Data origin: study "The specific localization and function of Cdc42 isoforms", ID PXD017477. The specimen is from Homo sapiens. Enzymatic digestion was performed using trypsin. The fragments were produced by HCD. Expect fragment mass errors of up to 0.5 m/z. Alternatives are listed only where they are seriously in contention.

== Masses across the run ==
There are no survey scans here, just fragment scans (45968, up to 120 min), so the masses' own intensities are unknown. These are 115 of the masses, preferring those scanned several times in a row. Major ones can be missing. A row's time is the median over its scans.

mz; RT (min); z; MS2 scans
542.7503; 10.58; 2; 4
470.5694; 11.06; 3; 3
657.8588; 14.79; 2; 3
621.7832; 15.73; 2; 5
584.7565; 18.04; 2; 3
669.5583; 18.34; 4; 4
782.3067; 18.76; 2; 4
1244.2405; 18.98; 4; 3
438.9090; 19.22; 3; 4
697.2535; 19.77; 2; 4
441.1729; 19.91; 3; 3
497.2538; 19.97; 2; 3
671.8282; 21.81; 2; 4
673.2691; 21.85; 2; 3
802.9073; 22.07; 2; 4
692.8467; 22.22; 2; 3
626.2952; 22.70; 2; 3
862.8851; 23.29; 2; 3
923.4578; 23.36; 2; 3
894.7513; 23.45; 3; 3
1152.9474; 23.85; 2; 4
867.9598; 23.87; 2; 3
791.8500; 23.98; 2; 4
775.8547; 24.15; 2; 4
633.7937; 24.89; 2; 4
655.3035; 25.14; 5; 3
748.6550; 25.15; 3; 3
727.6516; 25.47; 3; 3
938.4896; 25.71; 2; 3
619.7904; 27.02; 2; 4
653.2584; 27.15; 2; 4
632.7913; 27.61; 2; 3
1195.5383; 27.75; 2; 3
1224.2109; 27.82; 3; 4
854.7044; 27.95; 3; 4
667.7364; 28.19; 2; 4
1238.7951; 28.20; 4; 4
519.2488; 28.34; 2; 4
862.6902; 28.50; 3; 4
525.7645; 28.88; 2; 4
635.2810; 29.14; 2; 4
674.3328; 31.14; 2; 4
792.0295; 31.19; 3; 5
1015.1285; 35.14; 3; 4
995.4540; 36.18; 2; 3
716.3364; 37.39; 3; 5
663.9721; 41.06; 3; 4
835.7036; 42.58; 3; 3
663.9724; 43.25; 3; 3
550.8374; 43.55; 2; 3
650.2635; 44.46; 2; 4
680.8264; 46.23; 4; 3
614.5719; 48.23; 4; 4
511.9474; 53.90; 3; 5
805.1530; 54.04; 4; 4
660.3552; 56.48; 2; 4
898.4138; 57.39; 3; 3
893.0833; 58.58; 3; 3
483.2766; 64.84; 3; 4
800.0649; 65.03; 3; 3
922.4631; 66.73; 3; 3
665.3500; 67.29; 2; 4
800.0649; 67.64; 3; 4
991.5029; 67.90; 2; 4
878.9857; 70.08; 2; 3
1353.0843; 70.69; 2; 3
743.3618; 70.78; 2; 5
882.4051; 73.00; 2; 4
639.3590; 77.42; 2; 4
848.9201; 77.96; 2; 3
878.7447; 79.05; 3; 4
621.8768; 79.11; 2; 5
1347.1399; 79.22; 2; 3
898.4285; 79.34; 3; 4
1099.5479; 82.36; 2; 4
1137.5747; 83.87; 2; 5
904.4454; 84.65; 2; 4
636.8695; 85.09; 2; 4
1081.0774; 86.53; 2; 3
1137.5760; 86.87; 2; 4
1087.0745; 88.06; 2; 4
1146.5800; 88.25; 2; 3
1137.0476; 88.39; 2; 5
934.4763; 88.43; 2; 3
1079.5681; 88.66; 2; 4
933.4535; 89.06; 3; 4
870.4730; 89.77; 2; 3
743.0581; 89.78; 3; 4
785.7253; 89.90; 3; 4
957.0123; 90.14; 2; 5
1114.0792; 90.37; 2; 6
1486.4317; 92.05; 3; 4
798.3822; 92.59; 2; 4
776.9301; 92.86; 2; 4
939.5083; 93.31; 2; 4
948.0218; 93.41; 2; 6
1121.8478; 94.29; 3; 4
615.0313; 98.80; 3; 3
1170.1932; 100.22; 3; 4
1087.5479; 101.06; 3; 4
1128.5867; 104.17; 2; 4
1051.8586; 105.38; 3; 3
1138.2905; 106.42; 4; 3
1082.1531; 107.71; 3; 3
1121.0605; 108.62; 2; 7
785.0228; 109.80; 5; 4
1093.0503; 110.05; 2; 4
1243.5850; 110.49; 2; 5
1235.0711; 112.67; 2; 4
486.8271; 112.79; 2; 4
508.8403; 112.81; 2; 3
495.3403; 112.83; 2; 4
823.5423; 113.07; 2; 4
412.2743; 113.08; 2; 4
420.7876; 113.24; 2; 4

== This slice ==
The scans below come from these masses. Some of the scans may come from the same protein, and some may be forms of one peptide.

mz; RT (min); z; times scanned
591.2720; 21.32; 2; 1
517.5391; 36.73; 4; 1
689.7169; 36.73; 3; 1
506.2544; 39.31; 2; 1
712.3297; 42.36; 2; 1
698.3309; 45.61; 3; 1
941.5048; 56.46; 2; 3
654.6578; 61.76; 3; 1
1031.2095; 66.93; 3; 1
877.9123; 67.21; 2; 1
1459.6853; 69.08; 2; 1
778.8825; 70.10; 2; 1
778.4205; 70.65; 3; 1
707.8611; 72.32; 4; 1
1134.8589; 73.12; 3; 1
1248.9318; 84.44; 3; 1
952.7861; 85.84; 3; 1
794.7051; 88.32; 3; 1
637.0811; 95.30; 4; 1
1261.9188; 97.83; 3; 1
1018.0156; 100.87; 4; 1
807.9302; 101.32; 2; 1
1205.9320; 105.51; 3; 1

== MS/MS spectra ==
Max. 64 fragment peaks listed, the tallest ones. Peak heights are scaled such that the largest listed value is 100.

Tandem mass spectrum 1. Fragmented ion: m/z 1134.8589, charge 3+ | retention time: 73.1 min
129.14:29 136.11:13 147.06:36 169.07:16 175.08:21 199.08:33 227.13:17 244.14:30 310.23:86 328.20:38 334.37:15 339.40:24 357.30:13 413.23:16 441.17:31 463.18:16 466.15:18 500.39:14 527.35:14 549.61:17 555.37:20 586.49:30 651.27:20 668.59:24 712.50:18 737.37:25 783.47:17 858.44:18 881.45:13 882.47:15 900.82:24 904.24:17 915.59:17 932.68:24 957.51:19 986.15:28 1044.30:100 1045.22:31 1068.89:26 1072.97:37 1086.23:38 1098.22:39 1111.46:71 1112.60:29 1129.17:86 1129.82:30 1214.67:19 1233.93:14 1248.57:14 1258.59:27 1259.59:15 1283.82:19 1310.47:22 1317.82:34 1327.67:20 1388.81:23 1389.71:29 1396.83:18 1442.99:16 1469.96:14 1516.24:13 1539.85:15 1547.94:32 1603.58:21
Labelled peaks:
y1+	147.06
y2+	310.23
y8+	957.51
y10+	1111.46
y11+	1258.59
y12+	1389.71
y16++	932.68
y27+++	1068.89
b2+	199.08
b3+	328.20
b4+	441.17
b5+	555.37
b7+	783.47
b13+	1539.85
b15++	900.82
b18++	1072.97
b24++	1396.83
b28+++	1086.23
y1-H2O+	129.14
b6-NH3+	651.27
b21-H2O++	1214.67
a4+	413.23
a5+	527.35
y22++ or b11+	1310.47
p-H2O+++	1129.17
Y immonium	136.11
y10+ 13C	1112.60
y11+ 13C	1259.59
Candidates:
1) TPELNLDQFHDKTPYTIMFGPDKCGEDYK - 0.90
Source protein: Calnexin (CANX, P27824)

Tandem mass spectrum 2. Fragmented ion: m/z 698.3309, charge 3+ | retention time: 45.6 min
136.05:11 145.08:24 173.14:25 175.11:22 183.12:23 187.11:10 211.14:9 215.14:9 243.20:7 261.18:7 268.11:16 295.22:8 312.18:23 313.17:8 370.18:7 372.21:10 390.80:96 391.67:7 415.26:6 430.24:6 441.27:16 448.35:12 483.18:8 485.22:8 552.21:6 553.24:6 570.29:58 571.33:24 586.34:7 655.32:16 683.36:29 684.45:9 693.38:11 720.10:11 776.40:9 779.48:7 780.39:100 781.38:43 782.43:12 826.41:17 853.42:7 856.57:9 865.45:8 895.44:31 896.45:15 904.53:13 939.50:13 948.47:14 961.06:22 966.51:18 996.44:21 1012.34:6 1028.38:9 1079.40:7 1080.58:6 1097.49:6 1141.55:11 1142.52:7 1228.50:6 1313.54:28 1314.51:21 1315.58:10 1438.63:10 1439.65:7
Labelled peaks:
y1+	175.11
y2+	312.18
y3+	441.27
y4+	570.29
y5+	683.36
y6+	780.39
y6++	390.80
y7+	895.44
y7++	448.35
y8+	996.44
y10+	1228.50
y12+	1438.63
y12++	720.10
y15++	904.53
y16++	961.06
b2+	173.14
b4+	415.26
b6+	655.32
b8+	865.45
b9+	966.51
b10+	1097.49
b12+	1313.54
y2-NH3+	295.22
y4-H2O+	552.21
y13-H2O++	779.48
b3-H2O+	268.11
b9-H2O+	948.47
a2+	145.08
y4+ 13C	571.33
y5+ 13C	684.45
y6+ 13C	781.38
y7+ 13C	896.45
b12+ 13C	1314.51
y12+ 13C	1439.65
Candidates:
1) ATLECHPLTMTDPIEEHR - 0.90
Source protein: Kinesin-like protein KIF2C (KIF2C, Q99661)

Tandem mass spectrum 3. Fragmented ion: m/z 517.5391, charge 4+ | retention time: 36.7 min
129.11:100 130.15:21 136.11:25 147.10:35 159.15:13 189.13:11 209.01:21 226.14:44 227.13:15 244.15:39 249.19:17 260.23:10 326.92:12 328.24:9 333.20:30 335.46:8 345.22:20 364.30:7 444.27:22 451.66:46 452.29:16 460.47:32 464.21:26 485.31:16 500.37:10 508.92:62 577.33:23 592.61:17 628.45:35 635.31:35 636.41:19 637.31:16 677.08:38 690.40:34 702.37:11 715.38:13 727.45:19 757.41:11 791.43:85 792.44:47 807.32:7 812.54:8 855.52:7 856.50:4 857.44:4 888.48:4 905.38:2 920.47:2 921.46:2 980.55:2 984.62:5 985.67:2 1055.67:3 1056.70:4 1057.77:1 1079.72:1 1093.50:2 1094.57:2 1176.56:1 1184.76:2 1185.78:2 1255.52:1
Labelled peaks:
y1+	147.10
y2+	260.23
y7+	727.45
y7++	364.30
y9+	984.62
y10+	1055.67
y11+	1184.76
y13++	677.08
y13+++	451.66
b3+	345.22
b4+	444.27
b7+	715.38
b16++	791.43
y1-H2O+	129.11
b3-NH3+	328.24
b14-H2O++	690.40
a2+	189.13
y12++ or b6+	628.45
y16++ or b8+	812.54
y9+ 13C	985.67
y11+ 13C	1185.78
Candidates:
1) SEKVPSSPAEAEKGPSLLLK - 0.99
Source protein: Terminal uridylyltransferase 4 (TUT4, Q5TAX3)

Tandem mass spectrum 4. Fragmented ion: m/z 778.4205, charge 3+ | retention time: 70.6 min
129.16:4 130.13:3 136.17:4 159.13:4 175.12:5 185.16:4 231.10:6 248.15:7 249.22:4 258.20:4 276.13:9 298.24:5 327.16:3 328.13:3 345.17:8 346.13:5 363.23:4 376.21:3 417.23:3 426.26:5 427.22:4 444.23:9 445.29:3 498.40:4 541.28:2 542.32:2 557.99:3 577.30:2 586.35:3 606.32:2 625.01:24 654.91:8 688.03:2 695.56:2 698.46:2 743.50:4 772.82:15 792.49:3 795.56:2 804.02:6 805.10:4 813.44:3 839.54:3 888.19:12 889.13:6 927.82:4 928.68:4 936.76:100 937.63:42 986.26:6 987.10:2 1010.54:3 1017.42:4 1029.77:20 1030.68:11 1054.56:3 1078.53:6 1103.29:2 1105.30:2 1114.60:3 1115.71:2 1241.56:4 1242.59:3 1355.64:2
Labelled peaks:
y1+	175.12
y4+	498.40
y6+	698.46
y15++	804.02
y16++	839.54
y17++	888.19
y18++	936.76
y19++	986.26
y20++	1029.77
y21++	1103.29
b2+	276.13
b3+	363.23
b2-H2O+	258.20
b3-H2O+	345.17
b4-H2O+	444.23
a2+	248.15
y18+++ or b12-NH3++	625.01
p-H2O+++	772.82
Candidates:
1) QFSVPPAPTRPSCPAVAEIPLR - 0.90
Source protein: Kinesin-like protein KIF2C (KIF2C, Q99661)

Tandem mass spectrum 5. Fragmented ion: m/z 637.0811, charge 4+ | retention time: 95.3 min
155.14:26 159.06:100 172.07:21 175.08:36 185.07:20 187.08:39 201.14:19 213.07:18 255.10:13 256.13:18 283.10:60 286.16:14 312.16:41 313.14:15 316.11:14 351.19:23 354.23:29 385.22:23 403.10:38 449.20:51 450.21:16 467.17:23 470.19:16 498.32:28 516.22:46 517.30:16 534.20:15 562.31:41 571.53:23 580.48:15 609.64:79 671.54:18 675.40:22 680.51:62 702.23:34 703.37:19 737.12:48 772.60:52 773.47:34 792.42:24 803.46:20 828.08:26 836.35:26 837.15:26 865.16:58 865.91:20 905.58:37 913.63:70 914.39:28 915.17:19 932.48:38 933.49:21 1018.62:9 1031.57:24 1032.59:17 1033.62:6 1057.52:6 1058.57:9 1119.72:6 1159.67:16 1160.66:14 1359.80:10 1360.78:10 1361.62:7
Labelled peaks:
y1+	175.08
y2+	312.16
y3+	449.20
y4+	562.31
y5+	675.40
y6+	803.46
y7+	932.48
y8+	1031.57
y9+	1159.67
y9++	580.48
y11+	1359.80
y11++	680.51
y12++	737.12
y13++	772.60
y14++	836.35
y15++	865.16
y16++	913.63
y16+++	609.64
b5+	534.20
b2-H2O+	213.07
b3-H2O+	316.11
b4-H2O+	403.10
b6-H2O+	702.23
b5-H2O+ or y8++	516.22
y11-H2O++ or y17+++	671.54
W immonium	159.06
y3+ 13C	450.21
b6-H2O+ 13C	703.37
y7+ 13C	933.49
y8+ 13C	1032.59
y9+ 13C	1160.66
y11+ 13C	1360.78
Candidates:
1) ETCSLWPGQALSLQVEQLLHHR - 0.90
Source protein: Spermidine synthase (SRM, P19623)

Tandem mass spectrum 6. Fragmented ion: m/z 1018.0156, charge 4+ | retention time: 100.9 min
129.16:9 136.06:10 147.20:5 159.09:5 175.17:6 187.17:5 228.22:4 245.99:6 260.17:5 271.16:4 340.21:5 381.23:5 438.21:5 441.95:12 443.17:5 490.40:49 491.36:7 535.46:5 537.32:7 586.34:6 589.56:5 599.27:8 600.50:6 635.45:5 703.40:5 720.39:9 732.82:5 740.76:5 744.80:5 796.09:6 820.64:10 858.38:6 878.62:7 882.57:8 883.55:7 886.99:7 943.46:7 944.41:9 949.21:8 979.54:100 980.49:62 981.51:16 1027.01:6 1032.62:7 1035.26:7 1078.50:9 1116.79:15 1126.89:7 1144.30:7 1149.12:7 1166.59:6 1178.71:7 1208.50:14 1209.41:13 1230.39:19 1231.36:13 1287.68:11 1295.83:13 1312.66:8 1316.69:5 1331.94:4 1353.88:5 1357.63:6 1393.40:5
Labelled peaks:
y1+	147.20
y2+	260.17
y5+	599.27
y8+	882.57
y8++	441.95
y9+	979.54
y9++	490.40
y10+	1078.50
b4+	438.21
b5+	537.32
b11+	1178.71
b13++	703.40
b15++	796.09
b19++	1035.26
b20++	1116.79
b24++	1295.83
y1-H2O+	129.16
Y immonium	136.06
W immonium	159.09
y9+ 13C	980.49
Candidates:
1) GHDKVPGAWTEINGQMVTFYGSTLLNSSVPPGEPLEIK - 0.90
Source protein: Mitochondrial 10-formyltetrahydrofolate dehydrogenase (ALDH1L2, Q3SY69)

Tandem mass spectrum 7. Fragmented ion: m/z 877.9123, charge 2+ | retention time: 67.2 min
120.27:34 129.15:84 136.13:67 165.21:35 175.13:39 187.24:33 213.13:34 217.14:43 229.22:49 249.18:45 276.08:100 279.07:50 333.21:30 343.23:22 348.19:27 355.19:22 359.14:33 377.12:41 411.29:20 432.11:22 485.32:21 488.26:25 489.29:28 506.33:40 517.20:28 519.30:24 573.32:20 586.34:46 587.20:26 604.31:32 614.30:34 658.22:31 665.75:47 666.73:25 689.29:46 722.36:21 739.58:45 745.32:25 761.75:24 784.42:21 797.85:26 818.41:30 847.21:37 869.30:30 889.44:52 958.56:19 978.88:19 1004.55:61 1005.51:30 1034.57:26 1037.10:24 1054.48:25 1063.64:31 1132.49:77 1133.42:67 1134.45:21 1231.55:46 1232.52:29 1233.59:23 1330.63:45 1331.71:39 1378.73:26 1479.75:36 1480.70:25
Labelled peaks:
y1+	175.13
y4+	488.26
y6+	689.29
y7+	818.41
y8+	889.44
y9+	1004.55
y10+	1132.49
y11+	1231.55
y12+	1378.73
y13+	1479.75
b2+	276.08
b3+	377.12
b3-H2O+	359.14
b4-H2O+	506.33
y9+ 13C	1005.51
y10+ 13C	1133.42
y11+ 13C	1232.52
y13+ 13C	1480.70
Candidates:
1) FQTFVQDAESNPLCR - 0.90
Source protein: Rho guanine nucleotide exchange factor 12 (ARHGEF12, Q9NZN5)

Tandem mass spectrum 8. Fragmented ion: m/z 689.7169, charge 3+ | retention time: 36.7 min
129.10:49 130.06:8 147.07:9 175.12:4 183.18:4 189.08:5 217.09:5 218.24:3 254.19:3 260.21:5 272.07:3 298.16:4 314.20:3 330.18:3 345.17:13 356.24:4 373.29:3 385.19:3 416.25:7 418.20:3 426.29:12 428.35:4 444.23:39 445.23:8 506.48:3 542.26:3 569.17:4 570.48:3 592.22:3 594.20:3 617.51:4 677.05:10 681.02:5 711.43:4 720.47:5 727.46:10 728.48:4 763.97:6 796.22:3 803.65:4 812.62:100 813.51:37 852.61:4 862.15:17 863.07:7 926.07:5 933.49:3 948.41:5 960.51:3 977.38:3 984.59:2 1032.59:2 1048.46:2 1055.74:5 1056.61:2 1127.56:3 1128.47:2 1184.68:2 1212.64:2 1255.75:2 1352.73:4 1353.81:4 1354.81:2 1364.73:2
The same neutral mass as scan 3, at another charge and at about the same time. The peaks in common include that scan's b4+, y1+, y2+, y7+, y9+, y10+, y11+ and y13++.
Labelled peaks:
y1+	147.07
y2+	260.21
y3+	373.29
y7+	727.46
y8++	428.35
y9+	984.59
y10+	1055.74
y11+	1184.68
y12+	1255.75
y13+	1352.73
y13++	677.05
y14++	720.47
y15++	763.97
y16++	812.62
y17++	862.15
y18++	926.07
b2+	217.09
b3+	345.17
b4+	444.23
b12+	1212.64
y1-H2O+	129.10
y3-NH3+	356.24
y14-H2O++	711.43
b4-H2O+	426.29
a2+	189.08
a4+	416.25
b4+ 13C	445.23
y7+ 13C	728.48
y10+ 13C	1056.61
y13+ 13C	1353.81
Candidates:
1) SEKVPSSPAEAEKGPSLLLK - 0.99
Source protein: Terminal uridylyltransferase 4 (TUT4, Q5TAX3)

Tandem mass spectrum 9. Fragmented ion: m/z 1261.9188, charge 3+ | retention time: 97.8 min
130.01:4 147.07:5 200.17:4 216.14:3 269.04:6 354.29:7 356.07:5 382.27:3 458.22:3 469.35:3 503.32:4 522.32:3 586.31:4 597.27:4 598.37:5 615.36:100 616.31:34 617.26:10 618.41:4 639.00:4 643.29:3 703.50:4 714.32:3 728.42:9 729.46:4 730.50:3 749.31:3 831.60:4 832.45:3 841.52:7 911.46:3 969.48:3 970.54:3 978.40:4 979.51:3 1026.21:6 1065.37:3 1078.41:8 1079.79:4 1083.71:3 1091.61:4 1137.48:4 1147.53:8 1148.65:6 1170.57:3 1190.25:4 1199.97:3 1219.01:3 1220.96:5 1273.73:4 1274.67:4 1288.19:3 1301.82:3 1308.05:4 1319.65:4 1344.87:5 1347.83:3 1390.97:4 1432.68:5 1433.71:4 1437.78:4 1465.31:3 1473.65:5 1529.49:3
Labelled peaks:
y1+	147.07
y6+	615.36
y7+	728.42
y8+	841.52
y10+	969.48
y11+	1083.71
y12+	1170.57
y13+	1273.73
y15+	1473.65
b11+	1078.41
b13+	1319.65
b14+	1432.68
y2-H2O+	216.14
y6-H2O+	597.27
y6-NH3+	598.37
y6+ 13C	616.31
y7+ 13C	729.46
b14+ 13C	1433.71
Candidates:
1) ELSPHSGPSGEQLIQMETEEMEACSNGALIPGNLSK - 0.90
Source protein: Kinesin-like protein KIF2C (KIF2C, Q99661)

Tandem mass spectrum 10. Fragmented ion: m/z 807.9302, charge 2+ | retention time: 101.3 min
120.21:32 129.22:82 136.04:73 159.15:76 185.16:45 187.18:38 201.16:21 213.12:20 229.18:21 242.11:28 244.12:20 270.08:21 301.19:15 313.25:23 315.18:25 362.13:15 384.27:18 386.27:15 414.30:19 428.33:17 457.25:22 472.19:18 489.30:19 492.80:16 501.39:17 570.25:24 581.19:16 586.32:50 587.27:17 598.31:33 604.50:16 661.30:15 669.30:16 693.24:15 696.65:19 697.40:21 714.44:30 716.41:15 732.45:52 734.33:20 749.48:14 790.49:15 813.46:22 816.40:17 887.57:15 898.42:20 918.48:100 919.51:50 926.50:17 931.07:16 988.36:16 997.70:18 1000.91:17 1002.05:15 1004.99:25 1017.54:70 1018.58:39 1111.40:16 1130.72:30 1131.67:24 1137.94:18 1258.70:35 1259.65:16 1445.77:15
Labelled peaks:
y3+	489.30
y5+	661.30
y6+	732.45
y7+	918.48
y8+	1017.54
y9+	1130.72
y11+	1258.70
b4+	414.30
b6+	598.31
b7+	697.40
y3-NH3+	472.19
a4+	386.27
a5+	457.25
a9+	926.50
W immonium	159.15
y7+ 13C	919.51
y8+ 13C	1018.58
y9+ 13C	1131.67
y11+ 13C	1259.65
Candidates:
1) VAWGALVWAATWQR - 0.99
Source protein: GH3 domain-containing protein (GHDC, Q8N2G8)

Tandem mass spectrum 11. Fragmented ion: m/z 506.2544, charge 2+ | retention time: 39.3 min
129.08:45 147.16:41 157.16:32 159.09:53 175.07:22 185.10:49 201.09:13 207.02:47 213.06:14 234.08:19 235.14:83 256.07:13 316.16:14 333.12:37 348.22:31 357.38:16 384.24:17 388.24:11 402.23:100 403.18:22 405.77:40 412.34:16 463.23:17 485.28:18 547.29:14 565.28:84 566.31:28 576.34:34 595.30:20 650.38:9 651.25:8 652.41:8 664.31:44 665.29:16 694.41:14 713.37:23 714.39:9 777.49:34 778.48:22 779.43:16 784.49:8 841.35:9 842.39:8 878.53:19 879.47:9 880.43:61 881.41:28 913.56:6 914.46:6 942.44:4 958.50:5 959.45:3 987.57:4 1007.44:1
Labelled peaks:
y1+	147.16
y2+	234.08
y4+	402.23
y5+	565.28
y6+	664.31
y6++	333.12
y7+	777.49
y8+	880.43
b2+	235.14
b3+	348.22
y1-H2O+	129.08
y4-H2O+	384.24
y5-H2O+	547.29
a2+	207.02
y4+ 13C	403.18
y5+ 13C	566.31
y6+ 13C	665.29
y8+ 13C	881.41
Candidates:
1) MCLVYPASK - 0.90
Source protein: Cytoskeleton-associated protein 5 (CKAP5, Q14008)

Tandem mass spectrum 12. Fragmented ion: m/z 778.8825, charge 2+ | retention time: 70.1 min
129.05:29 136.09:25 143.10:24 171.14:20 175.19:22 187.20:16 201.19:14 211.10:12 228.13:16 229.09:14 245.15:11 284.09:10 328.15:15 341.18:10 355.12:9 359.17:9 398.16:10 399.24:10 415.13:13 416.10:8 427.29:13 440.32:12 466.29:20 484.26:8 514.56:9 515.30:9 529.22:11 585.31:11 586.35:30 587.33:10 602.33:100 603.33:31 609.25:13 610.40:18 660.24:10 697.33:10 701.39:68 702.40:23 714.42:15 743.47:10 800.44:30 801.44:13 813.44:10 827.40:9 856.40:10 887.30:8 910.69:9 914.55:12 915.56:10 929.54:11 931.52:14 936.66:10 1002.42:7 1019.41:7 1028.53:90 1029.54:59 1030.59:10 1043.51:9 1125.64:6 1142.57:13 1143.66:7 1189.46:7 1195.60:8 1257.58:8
Labelled peaks:
y1+	175.19
y5+	602.33
y6+	701.39
y7+	800.44
y8+	931.52
y8++	466.29
y9+	1028.53
y10+	1142.57
y11+	1257.58
b2+	171.14
b4+	415.13
b5+	529.22
b8+	856.40
y5-NH3+	585.31
y10-NH3+	1125.64
b6-NH3+	609.25
a2+	143.10
y5+ 13C	603.33
y6+ 13C	702.40
y7+ 13C	801.44
y9+ 13C	1029.54
y10+ 13C	1143.66
Candidates:
1) GIEDNPMVVPLCNR - 0.90
Source protein: Valine--tRNA ligase (VARS1, P26640)

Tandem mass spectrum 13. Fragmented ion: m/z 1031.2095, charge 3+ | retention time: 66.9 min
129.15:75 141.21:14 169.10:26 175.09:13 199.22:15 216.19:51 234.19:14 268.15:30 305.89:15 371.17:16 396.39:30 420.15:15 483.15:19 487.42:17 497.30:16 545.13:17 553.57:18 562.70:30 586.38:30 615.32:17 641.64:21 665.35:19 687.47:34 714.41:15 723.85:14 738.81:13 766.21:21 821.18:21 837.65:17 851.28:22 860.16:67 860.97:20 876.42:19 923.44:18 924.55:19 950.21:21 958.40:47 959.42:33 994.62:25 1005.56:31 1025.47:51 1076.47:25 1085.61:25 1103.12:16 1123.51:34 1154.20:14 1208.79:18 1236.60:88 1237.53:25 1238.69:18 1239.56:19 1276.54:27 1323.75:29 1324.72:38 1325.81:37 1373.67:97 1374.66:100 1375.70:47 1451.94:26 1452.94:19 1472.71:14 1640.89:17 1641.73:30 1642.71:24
Labelled peaks:
y2+	234.19
y3+	371.17
y5+	615.32
y9+	1005.56
y10+	1076.47
y12+	1276.54
y13+	1373.67
y13++	687.47
y14+	1472.71
y16+	1640.89
y16++	821.18
y21+++	723.85
b8+	923.44
b10+	1123.51
b10++	562.70
b11+	1236.60
b12+	1323.75
b13+	1451.94
b16++	860.16
b24++	1239.56
y1-H2O+	129.15
b4-H2O+	497.30
a2+	216.19
b18-H2O++ or y27+++	950.21
p-H2O+++	1025.47
b11+ 13C	1237.53
y13+ 13C	1374.66
b13+ 13C	1452.94
Candidates:
1) QDDRPPLTSLLSKPAVPTVASSTDMLHSK - 0.99
Source protein: Cytoskeleton-associated protein 5 (CKAP5, Q14008)

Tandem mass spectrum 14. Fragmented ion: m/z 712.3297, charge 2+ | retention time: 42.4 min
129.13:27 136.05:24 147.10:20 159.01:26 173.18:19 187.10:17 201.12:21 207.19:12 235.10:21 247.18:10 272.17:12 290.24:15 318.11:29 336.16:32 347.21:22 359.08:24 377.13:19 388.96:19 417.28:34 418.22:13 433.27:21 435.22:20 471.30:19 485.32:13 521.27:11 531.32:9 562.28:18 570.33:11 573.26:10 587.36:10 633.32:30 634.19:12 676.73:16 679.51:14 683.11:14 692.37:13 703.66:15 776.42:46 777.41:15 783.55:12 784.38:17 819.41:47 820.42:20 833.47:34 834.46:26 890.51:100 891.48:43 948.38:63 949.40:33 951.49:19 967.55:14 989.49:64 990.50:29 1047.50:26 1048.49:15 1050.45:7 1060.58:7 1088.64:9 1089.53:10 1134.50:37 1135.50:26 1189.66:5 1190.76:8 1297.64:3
Labelled peaks:
y1+	147.10
y5+	433.27
y6+	562.28
y7+	633.32
y8+	819.41
y9+	948.38
y10+	1047.50
y11+	1134.50
b3+	290.24
b4+	377.13
y1-H2O+	129.13
b3-H2O+	272.17
b4-H2O+	359.08
W immonium	159.01
y7+ 13C	634.19
y8+ 13C	820.42
y9+ 13C	949.40
y11+ 13C	1135.50
Candidates:
1) SCVSVEWAEGGATK - 0.90
Source protein: Kinesin-like protein KIF2C (KIF2C, Q99661)

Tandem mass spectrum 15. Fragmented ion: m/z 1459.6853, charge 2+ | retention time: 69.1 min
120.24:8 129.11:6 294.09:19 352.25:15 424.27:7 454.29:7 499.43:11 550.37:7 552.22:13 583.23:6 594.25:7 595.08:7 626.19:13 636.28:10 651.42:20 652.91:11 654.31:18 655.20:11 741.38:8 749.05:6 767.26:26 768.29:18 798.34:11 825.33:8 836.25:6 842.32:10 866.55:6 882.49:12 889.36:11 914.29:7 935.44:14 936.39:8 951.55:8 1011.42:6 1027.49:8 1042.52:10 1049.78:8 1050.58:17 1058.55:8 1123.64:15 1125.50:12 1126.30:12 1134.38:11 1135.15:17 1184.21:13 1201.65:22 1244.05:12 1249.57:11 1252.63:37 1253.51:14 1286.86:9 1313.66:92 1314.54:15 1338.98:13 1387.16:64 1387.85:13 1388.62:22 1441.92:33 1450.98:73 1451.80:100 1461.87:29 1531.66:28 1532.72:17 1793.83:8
Labelled peaks:
y2+	294.09
y4+	552.22
y5+	651.42
y6+	798.34
y7+	935.44
y12+	1531.66
y14+	1793.83
y20++	1201.65
b7+	654.31
b8+	767.26
b12+	1125.50
b22++	1184.21
y1-H2O+	129.11
b7-H2O+	636.28
a7+	626.19
p-H2O++	1450.98
F immonium	120.24
y7+ 13C	936.39
y12+ 13C	1532.72
Candidates:
1) ATAGDTHLGGEDFDNRLVNHFVEEFK - 0.90
Source protein: Heat shock 70 kDa protein 1A (HSPA1A, P0DMV8)

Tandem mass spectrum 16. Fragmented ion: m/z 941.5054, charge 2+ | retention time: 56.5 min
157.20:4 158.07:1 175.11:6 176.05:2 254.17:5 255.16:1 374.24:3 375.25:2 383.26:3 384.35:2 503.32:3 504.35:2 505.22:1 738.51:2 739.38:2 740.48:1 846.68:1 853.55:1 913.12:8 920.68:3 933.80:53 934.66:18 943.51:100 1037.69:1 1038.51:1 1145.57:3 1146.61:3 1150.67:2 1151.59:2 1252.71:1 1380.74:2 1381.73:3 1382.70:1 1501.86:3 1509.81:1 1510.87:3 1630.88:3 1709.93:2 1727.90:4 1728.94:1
Labelled peaks:
y1+	175.11
y3+	374.24
y4+	503.32
y1-H2O+	157.20
y14-NH3+	1727.90
b9-NH3+	1150.67
b9-NH3+ 13C	1151.59
y14-NH3+ 13C	1728.94
Candidates:
1) HLDLEKNWMLVEKAR - 0.75
2) MTHLQAGLSPETIEKAR - 0.10
3) GVGGTPRDSAGVSPFPPKR - 0.05
The evidence is split between these peptides.
Source protein: Adenosine kinase (ADK, P55263), if the peptide is right

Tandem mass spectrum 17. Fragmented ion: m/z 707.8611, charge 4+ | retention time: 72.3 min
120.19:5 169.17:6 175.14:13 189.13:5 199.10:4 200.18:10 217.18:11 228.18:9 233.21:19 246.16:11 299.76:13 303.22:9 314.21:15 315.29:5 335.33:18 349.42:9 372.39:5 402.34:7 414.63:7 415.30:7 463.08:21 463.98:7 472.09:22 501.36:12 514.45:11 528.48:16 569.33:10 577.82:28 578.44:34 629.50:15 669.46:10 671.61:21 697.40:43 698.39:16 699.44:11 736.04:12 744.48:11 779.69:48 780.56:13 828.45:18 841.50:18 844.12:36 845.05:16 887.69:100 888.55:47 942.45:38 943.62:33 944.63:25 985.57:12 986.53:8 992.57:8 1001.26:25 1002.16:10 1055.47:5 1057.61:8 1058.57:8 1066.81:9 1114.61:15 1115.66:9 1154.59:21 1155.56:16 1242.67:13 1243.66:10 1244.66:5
Labelled peaks:
y6+	697.40
y6++	349.42
y11+	1242.67
y13++	744.48
b10+	1114.61
b12++	671.61
b19++	1066.81
y3-NH3+	314.21
b19-H2O++	1057.61
b2+ or y2-H2O+	200.18
b18-H2O++ or b9+	1001.26
F immonium	120.19
y6+ 13C	698.39
b10+ 13C	1115.66
y11+ 13C	1243.66
Candidates:
1) QADIVTFPEINLMNESSELHTQLAK - 0.35
Source protein: Nesprin-1 (SYNE1, Q8NF91), if the peptide is right

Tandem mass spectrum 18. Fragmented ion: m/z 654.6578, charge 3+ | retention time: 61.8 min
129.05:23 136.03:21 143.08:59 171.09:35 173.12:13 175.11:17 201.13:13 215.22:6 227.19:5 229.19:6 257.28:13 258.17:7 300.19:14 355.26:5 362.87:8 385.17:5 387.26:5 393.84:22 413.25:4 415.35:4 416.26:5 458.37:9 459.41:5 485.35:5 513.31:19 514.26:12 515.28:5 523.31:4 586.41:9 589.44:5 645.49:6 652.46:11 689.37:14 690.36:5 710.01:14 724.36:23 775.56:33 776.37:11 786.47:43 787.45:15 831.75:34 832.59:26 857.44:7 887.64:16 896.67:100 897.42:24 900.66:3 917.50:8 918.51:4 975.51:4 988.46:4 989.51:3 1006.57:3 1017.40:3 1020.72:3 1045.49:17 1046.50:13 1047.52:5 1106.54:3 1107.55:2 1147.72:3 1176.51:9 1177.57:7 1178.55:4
Labelled peaks:
y1+	175.11
y3+	387.26
y4+	458.37
y5+	586.41
y6+	689.37
y7+	786.47
y7++	393.84
y8+	917.50
y11++	652.46
y12++	710.01
y13++	775.56
y14++	831.75
y15++	896.67
b2+	171.09
b3+	300.19
b4+	413.25
b9+	1045.49
b9++	523.31
b10+	1176.51
y15-H2O++	887.64
a2+	143.08
y6+ 13C	690.36
y8+ 13C	918.51
b10+ 13C	1177.57
Candidates:
1) AVELMDRTEMPCQALVR - 0.90
Source protein: Cytoskeleton-associated protein 5 (CKAP5, Q14008)

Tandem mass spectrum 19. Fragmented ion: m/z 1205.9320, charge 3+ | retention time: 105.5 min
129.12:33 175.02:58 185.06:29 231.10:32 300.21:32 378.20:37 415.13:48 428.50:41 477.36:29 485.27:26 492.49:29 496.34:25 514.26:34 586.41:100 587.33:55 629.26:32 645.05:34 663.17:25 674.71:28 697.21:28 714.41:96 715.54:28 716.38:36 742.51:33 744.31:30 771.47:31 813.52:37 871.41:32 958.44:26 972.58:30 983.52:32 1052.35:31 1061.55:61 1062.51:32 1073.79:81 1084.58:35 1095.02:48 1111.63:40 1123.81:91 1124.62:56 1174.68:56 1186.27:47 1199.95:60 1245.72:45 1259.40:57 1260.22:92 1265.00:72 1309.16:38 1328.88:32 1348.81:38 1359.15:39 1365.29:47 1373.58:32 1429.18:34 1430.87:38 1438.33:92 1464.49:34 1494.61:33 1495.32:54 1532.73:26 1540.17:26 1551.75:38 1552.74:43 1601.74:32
Labelled peaks:
y1+	175.02
y7+	742.51
y9+	958.44
y10+	1061.55
y11+	1174.68
y12+	1245.72
y20++	983.52
y21++	1052.35
y26++	1309.16
y29++	1494.61
y30++	1551.75
y31++	1601.74
b2+	185.06
b3+	300.21
b4+	415.13
b5+	514.26
b6+	629.26
b18++	972.58
b23++	1186.27
b5-H2O+	496.34
y8+ or b8+	871.41
y27++ or b27++	1373.58
p-H2O+++	1199.95
y10+ 13C	1062.51
Candidates:
1) LADDVDLEQVANETHGHVGADLAALCSEAALQAIR - 0.90
Source protein: Transitional endoplasmic reticulum ATPase (VCP, P55072)

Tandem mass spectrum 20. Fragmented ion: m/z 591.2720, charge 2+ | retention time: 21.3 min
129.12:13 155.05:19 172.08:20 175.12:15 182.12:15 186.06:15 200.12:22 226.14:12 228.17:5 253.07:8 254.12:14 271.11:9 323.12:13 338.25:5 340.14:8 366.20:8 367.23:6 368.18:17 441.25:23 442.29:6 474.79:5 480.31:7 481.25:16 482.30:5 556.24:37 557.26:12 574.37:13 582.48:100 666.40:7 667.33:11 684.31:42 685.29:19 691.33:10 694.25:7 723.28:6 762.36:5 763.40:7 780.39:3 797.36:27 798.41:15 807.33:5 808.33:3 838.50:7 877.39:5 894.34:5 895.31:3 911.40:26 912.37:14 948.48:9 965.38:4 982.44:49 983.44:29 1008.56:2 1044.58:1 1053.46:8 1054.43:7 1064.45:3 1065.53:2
Labelled peaks:
y1+	175.12
y2+	338.25
y3+	441.25
y4+	556.24
y5+	684.31
y6+	797.36
y7+	911.40
y8+	982.44
y9+	1053.46
b2+	200.12
b3+	271.11
y5-H2O+	666.40
y5-NH3+	667.33
y6-NH3+	780.39
y7-NH3+	894.34
y8-NH3+	965.38
b2-H2O+	182.12
b3-H2O+	253.07
b3-NH3+	254.12
b4-NH3+	368.18
b5-H2O+	480.31
b5-NH3+	481.25
b7-H2O+	723.28
a2+	172.08
p-H2O++	582.48
y3+ 13C	442.29
b5-NH3+ 13C	482.30
y4+ 13C	557.26
y5+ 13C	685.29
y6+ 13C	798.41
y7-NH3+ 13C	895.31
y7+ 13C	912.37
y8+ 13C	983.44
Candidates:
1) QAANLQDCYR - 0.90
Source protein: DNA mismatch repair protein Msh2 (MSH2, P43246)

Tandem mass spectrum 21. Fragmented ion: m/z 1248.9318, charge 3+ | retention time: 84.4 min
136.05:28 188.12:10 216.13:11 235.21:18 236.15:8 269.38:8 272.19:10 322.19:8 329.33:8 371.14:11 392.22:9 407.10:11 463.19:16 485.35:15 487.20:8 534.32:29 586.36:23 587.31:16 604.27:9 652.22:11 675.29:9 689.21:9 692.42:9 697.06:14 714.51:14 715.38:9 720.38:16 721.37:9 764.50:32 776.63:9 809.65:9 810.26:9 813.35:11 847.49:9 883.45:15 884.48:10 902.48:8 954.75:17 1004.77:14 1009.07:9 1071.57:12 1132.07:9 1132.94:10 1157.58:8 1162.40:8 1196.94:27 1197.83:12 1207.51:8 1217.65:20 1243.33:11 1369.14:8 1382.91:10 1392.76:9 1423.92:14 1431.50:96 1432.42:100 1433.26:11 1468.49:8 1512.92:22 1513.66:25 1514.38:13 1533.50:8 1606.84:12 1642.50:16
Labelled peaks:
y2+	272.19
y7+	714.51
y14++	764.50
y20++	1132.07
y21++	1196.94
y23++	1382.91
y24++	1431.50
y24+++	954.75
y25++	1512.92
y25+++	1009.07
b3+	392.22
b4+	463.19
b5+	534.32
b6+	720.38
b7+	883.45
b18++	1157.58
a2+	235.21
a6+	692.42
Y immonium	136.05
b6+ 13C	721.37
b7+ 13C	884.48
Candidates:
1) YVEAAWYPWWEQQGFFKPEYGRPNVSAANPR isolated at M+1 - 0.85
Source protein: Valine--tRNA ligase (VARS1, P26640)

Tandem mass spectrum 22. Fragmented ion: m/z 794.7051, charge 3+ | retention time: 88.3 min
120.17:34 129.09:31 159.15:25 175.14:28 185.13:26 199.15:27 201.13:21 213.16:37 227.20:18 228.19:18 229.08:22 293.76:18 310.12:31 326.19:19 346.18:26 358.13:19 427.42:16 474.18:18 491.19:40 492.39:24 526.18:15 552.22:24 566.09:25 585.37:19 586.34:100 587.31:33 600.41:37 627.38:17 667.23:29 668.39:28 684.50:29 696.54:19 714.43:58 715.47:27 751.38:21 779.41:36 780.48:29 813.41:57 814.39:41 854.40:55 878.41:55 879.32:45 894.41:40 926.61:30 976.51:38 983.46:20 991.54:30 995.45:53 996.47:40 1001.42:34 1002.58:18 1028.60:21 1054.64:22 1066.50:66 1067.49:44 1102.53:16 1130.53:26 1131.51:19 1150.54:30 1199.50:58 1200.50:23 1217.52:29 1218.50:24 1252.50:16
Labelled peaks:
y2+	310.12
y4+	552.22
y5+	667.23
y7+	894.41
y8+	995.45
y9+	1066.50
y11+	1252.50
b6+	751.38
b7+	854.40
b8+	1001.42
b9+	1130.53
b10+	1217.52
y1-H2O+	129.09
b8-H2O+	983.46
b10-H2O+	1199.50
b10-H2O++	600.41
b4+ or b9++	566.09
F immonium	120.17
y8+ 13C	996.47
b8+ 13C	1002.58
y9+ 13C	1067.49
b9+ 13C	1131.51
b10-H2O+ 13C	1200.50
b10+ 13C	1218.50
Candidates:
1) FDRFNACFESVATNIDEIYK - 0.90
Source protein: Structural maintenance of chromosomes protein 1A (SMC1A, Q14683)

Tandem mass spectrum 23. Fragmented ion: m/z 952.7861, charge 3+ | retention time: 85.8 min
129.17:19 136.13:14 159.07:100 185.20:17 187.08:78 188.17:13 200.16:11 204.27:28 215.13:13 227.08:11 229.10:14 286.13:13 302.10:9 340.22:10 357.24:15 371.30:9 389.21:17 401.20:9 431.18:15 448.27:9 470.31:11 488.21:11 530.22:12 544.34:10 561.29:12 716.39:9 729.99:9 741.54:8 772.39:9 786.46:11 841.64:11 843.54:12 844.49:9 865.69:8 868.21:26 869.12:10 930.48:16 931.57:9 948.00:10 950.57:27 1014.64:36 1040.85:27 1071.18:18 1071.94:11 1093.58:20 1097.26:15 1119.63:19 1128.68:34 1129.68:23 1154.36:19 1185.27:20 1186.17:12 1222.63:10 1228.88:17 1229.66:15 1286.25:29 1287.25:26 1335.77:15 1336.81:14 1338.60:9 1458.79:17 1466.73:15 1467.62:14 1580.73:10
Labelled peaks:
y2+	204.27
y4+	448.27
y5+	561.29
y7+	786.46
y8+	843.54
y9+	930.48
y10+	1093.58
y11+	1222.63
y13+	1466.73
y18++	1014.64
y19++	1071.18
y20++	1128.68
y21++	1185.27
y22++	1228.88
y23++	1286.25
y24++	1335.77
b2+	187.08
b3+	286.13
b4+	401.20
b5+	488.21
b7+	716.39
y1-H2O+	129.17
y4-NH3+	431.18
y20-H2O++	1119.63
b5-H2O+	470.31
a2+	159.07
Y immonium	136.13
y9+ 13C	931.57
y13+ 13C	1467.62
Candidates:
1) SVVDSLDIESMTIEDEYSGPKLEDGK - 0.99
Source protein: Serine/threonine-protein phosphatase 5 (PPP5C, P53041)

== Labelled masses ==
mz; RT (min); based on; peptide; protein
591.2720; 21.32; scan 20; QAANLQDCYR; MSH2
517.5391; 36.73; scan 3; SEKVPSSPAEAEKGPSLLLK; TUT4
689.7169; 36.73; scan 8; SEKVPSSPAEAEKGPSLLLK; TUT4
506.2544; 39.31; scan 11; MCLVYPASK; CKAP5
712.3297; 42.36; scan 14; SCVSVEWAEGGATK; KIF2C
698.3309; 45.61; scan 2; ATLECHPLTMTDPIEEHR; KIF2C
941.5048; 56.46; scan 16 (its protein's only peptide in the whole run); HLDLEKNWMLVEKAR (uncertain); ADK, if the peptide is right (rests on one peptide)
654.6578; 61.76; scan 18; AVELMDRTEMPCQALVR; CKAP5
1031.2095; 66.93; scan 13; QDDRPPLTSLLSKPAVPTVASSTDMLHSK; CKAP5
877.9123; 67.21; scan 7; FQTFVQDAESNPLCR; ARHGEF12
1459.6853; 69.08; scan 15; ATAGDTHLGGEDFDNRLVNHFVEEFK; HSPA1A
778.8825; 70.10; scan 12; GIEDNPMVVPLCNR; VARS1
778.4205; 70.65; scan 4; QFSVPPAPTRPSCPAVAEIPLR; KIF2C
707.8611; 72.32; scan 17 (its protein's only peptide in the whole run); QADIVTFPEINLMNESSELHTQLAK (only a guess); SYNE1, if the peptide is right (rests on one peptide)
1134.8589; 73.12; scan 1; TPELNLDQFHDKTPYTIMFGPDKCGEDYK; CANX
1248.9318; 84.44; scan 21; YVEAAWYPWWEQQGFFKPEYGRPNVSAANPR isolated at M+1; VARS1
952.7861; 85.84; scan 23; SVVDSLDIESMTIEDEYSGPKLEDGK; PPP5C
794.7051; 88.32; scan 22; FDRFNACFESVATNIDEIYK; SMC1A
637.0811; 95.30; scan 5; ETCSLWPGQALSLQVEQLLHHR; SRM
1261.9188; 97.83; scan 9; ELSPHSGPSGEQLIQMETEEMEACSNGALIPGNLSK; KIF2C
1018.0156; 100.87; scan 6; GHDKVPGAWTEINGQMVTFYGSTLLNSSVPPGEPLEIK; ALDH1L2
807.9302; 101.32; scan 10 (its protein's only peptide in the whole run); VAWGALVWAATWQR; GHDC (rests on one peptide)
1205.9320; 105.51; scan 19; LADDVDLEQVANETHGHVGADLAALCSEAALQAIR; VCP

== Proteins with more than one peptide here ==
- Scans 2, 4, 9 and 14: 4 peptides of Kinesin-like protein KIF2C (KIF2C, Q99661). These scans cover residues 39-52, 142-163, 241-258 and 587-622 of its 725 residues.
- Scans 11, 13 and 18: 3 peptides of Cytoskeleton-associated protein 5 (CKAP5, Q14008). These scans cover residues 626-642, 1316-1324 and 1953-1981 of its 2032 residues.
- Scans 12 and 21: 2 peptides of Valine--tRNA ligase (VARS1, P26640). These scans cover residues 304-334 and 652-665 of its 1264 residues.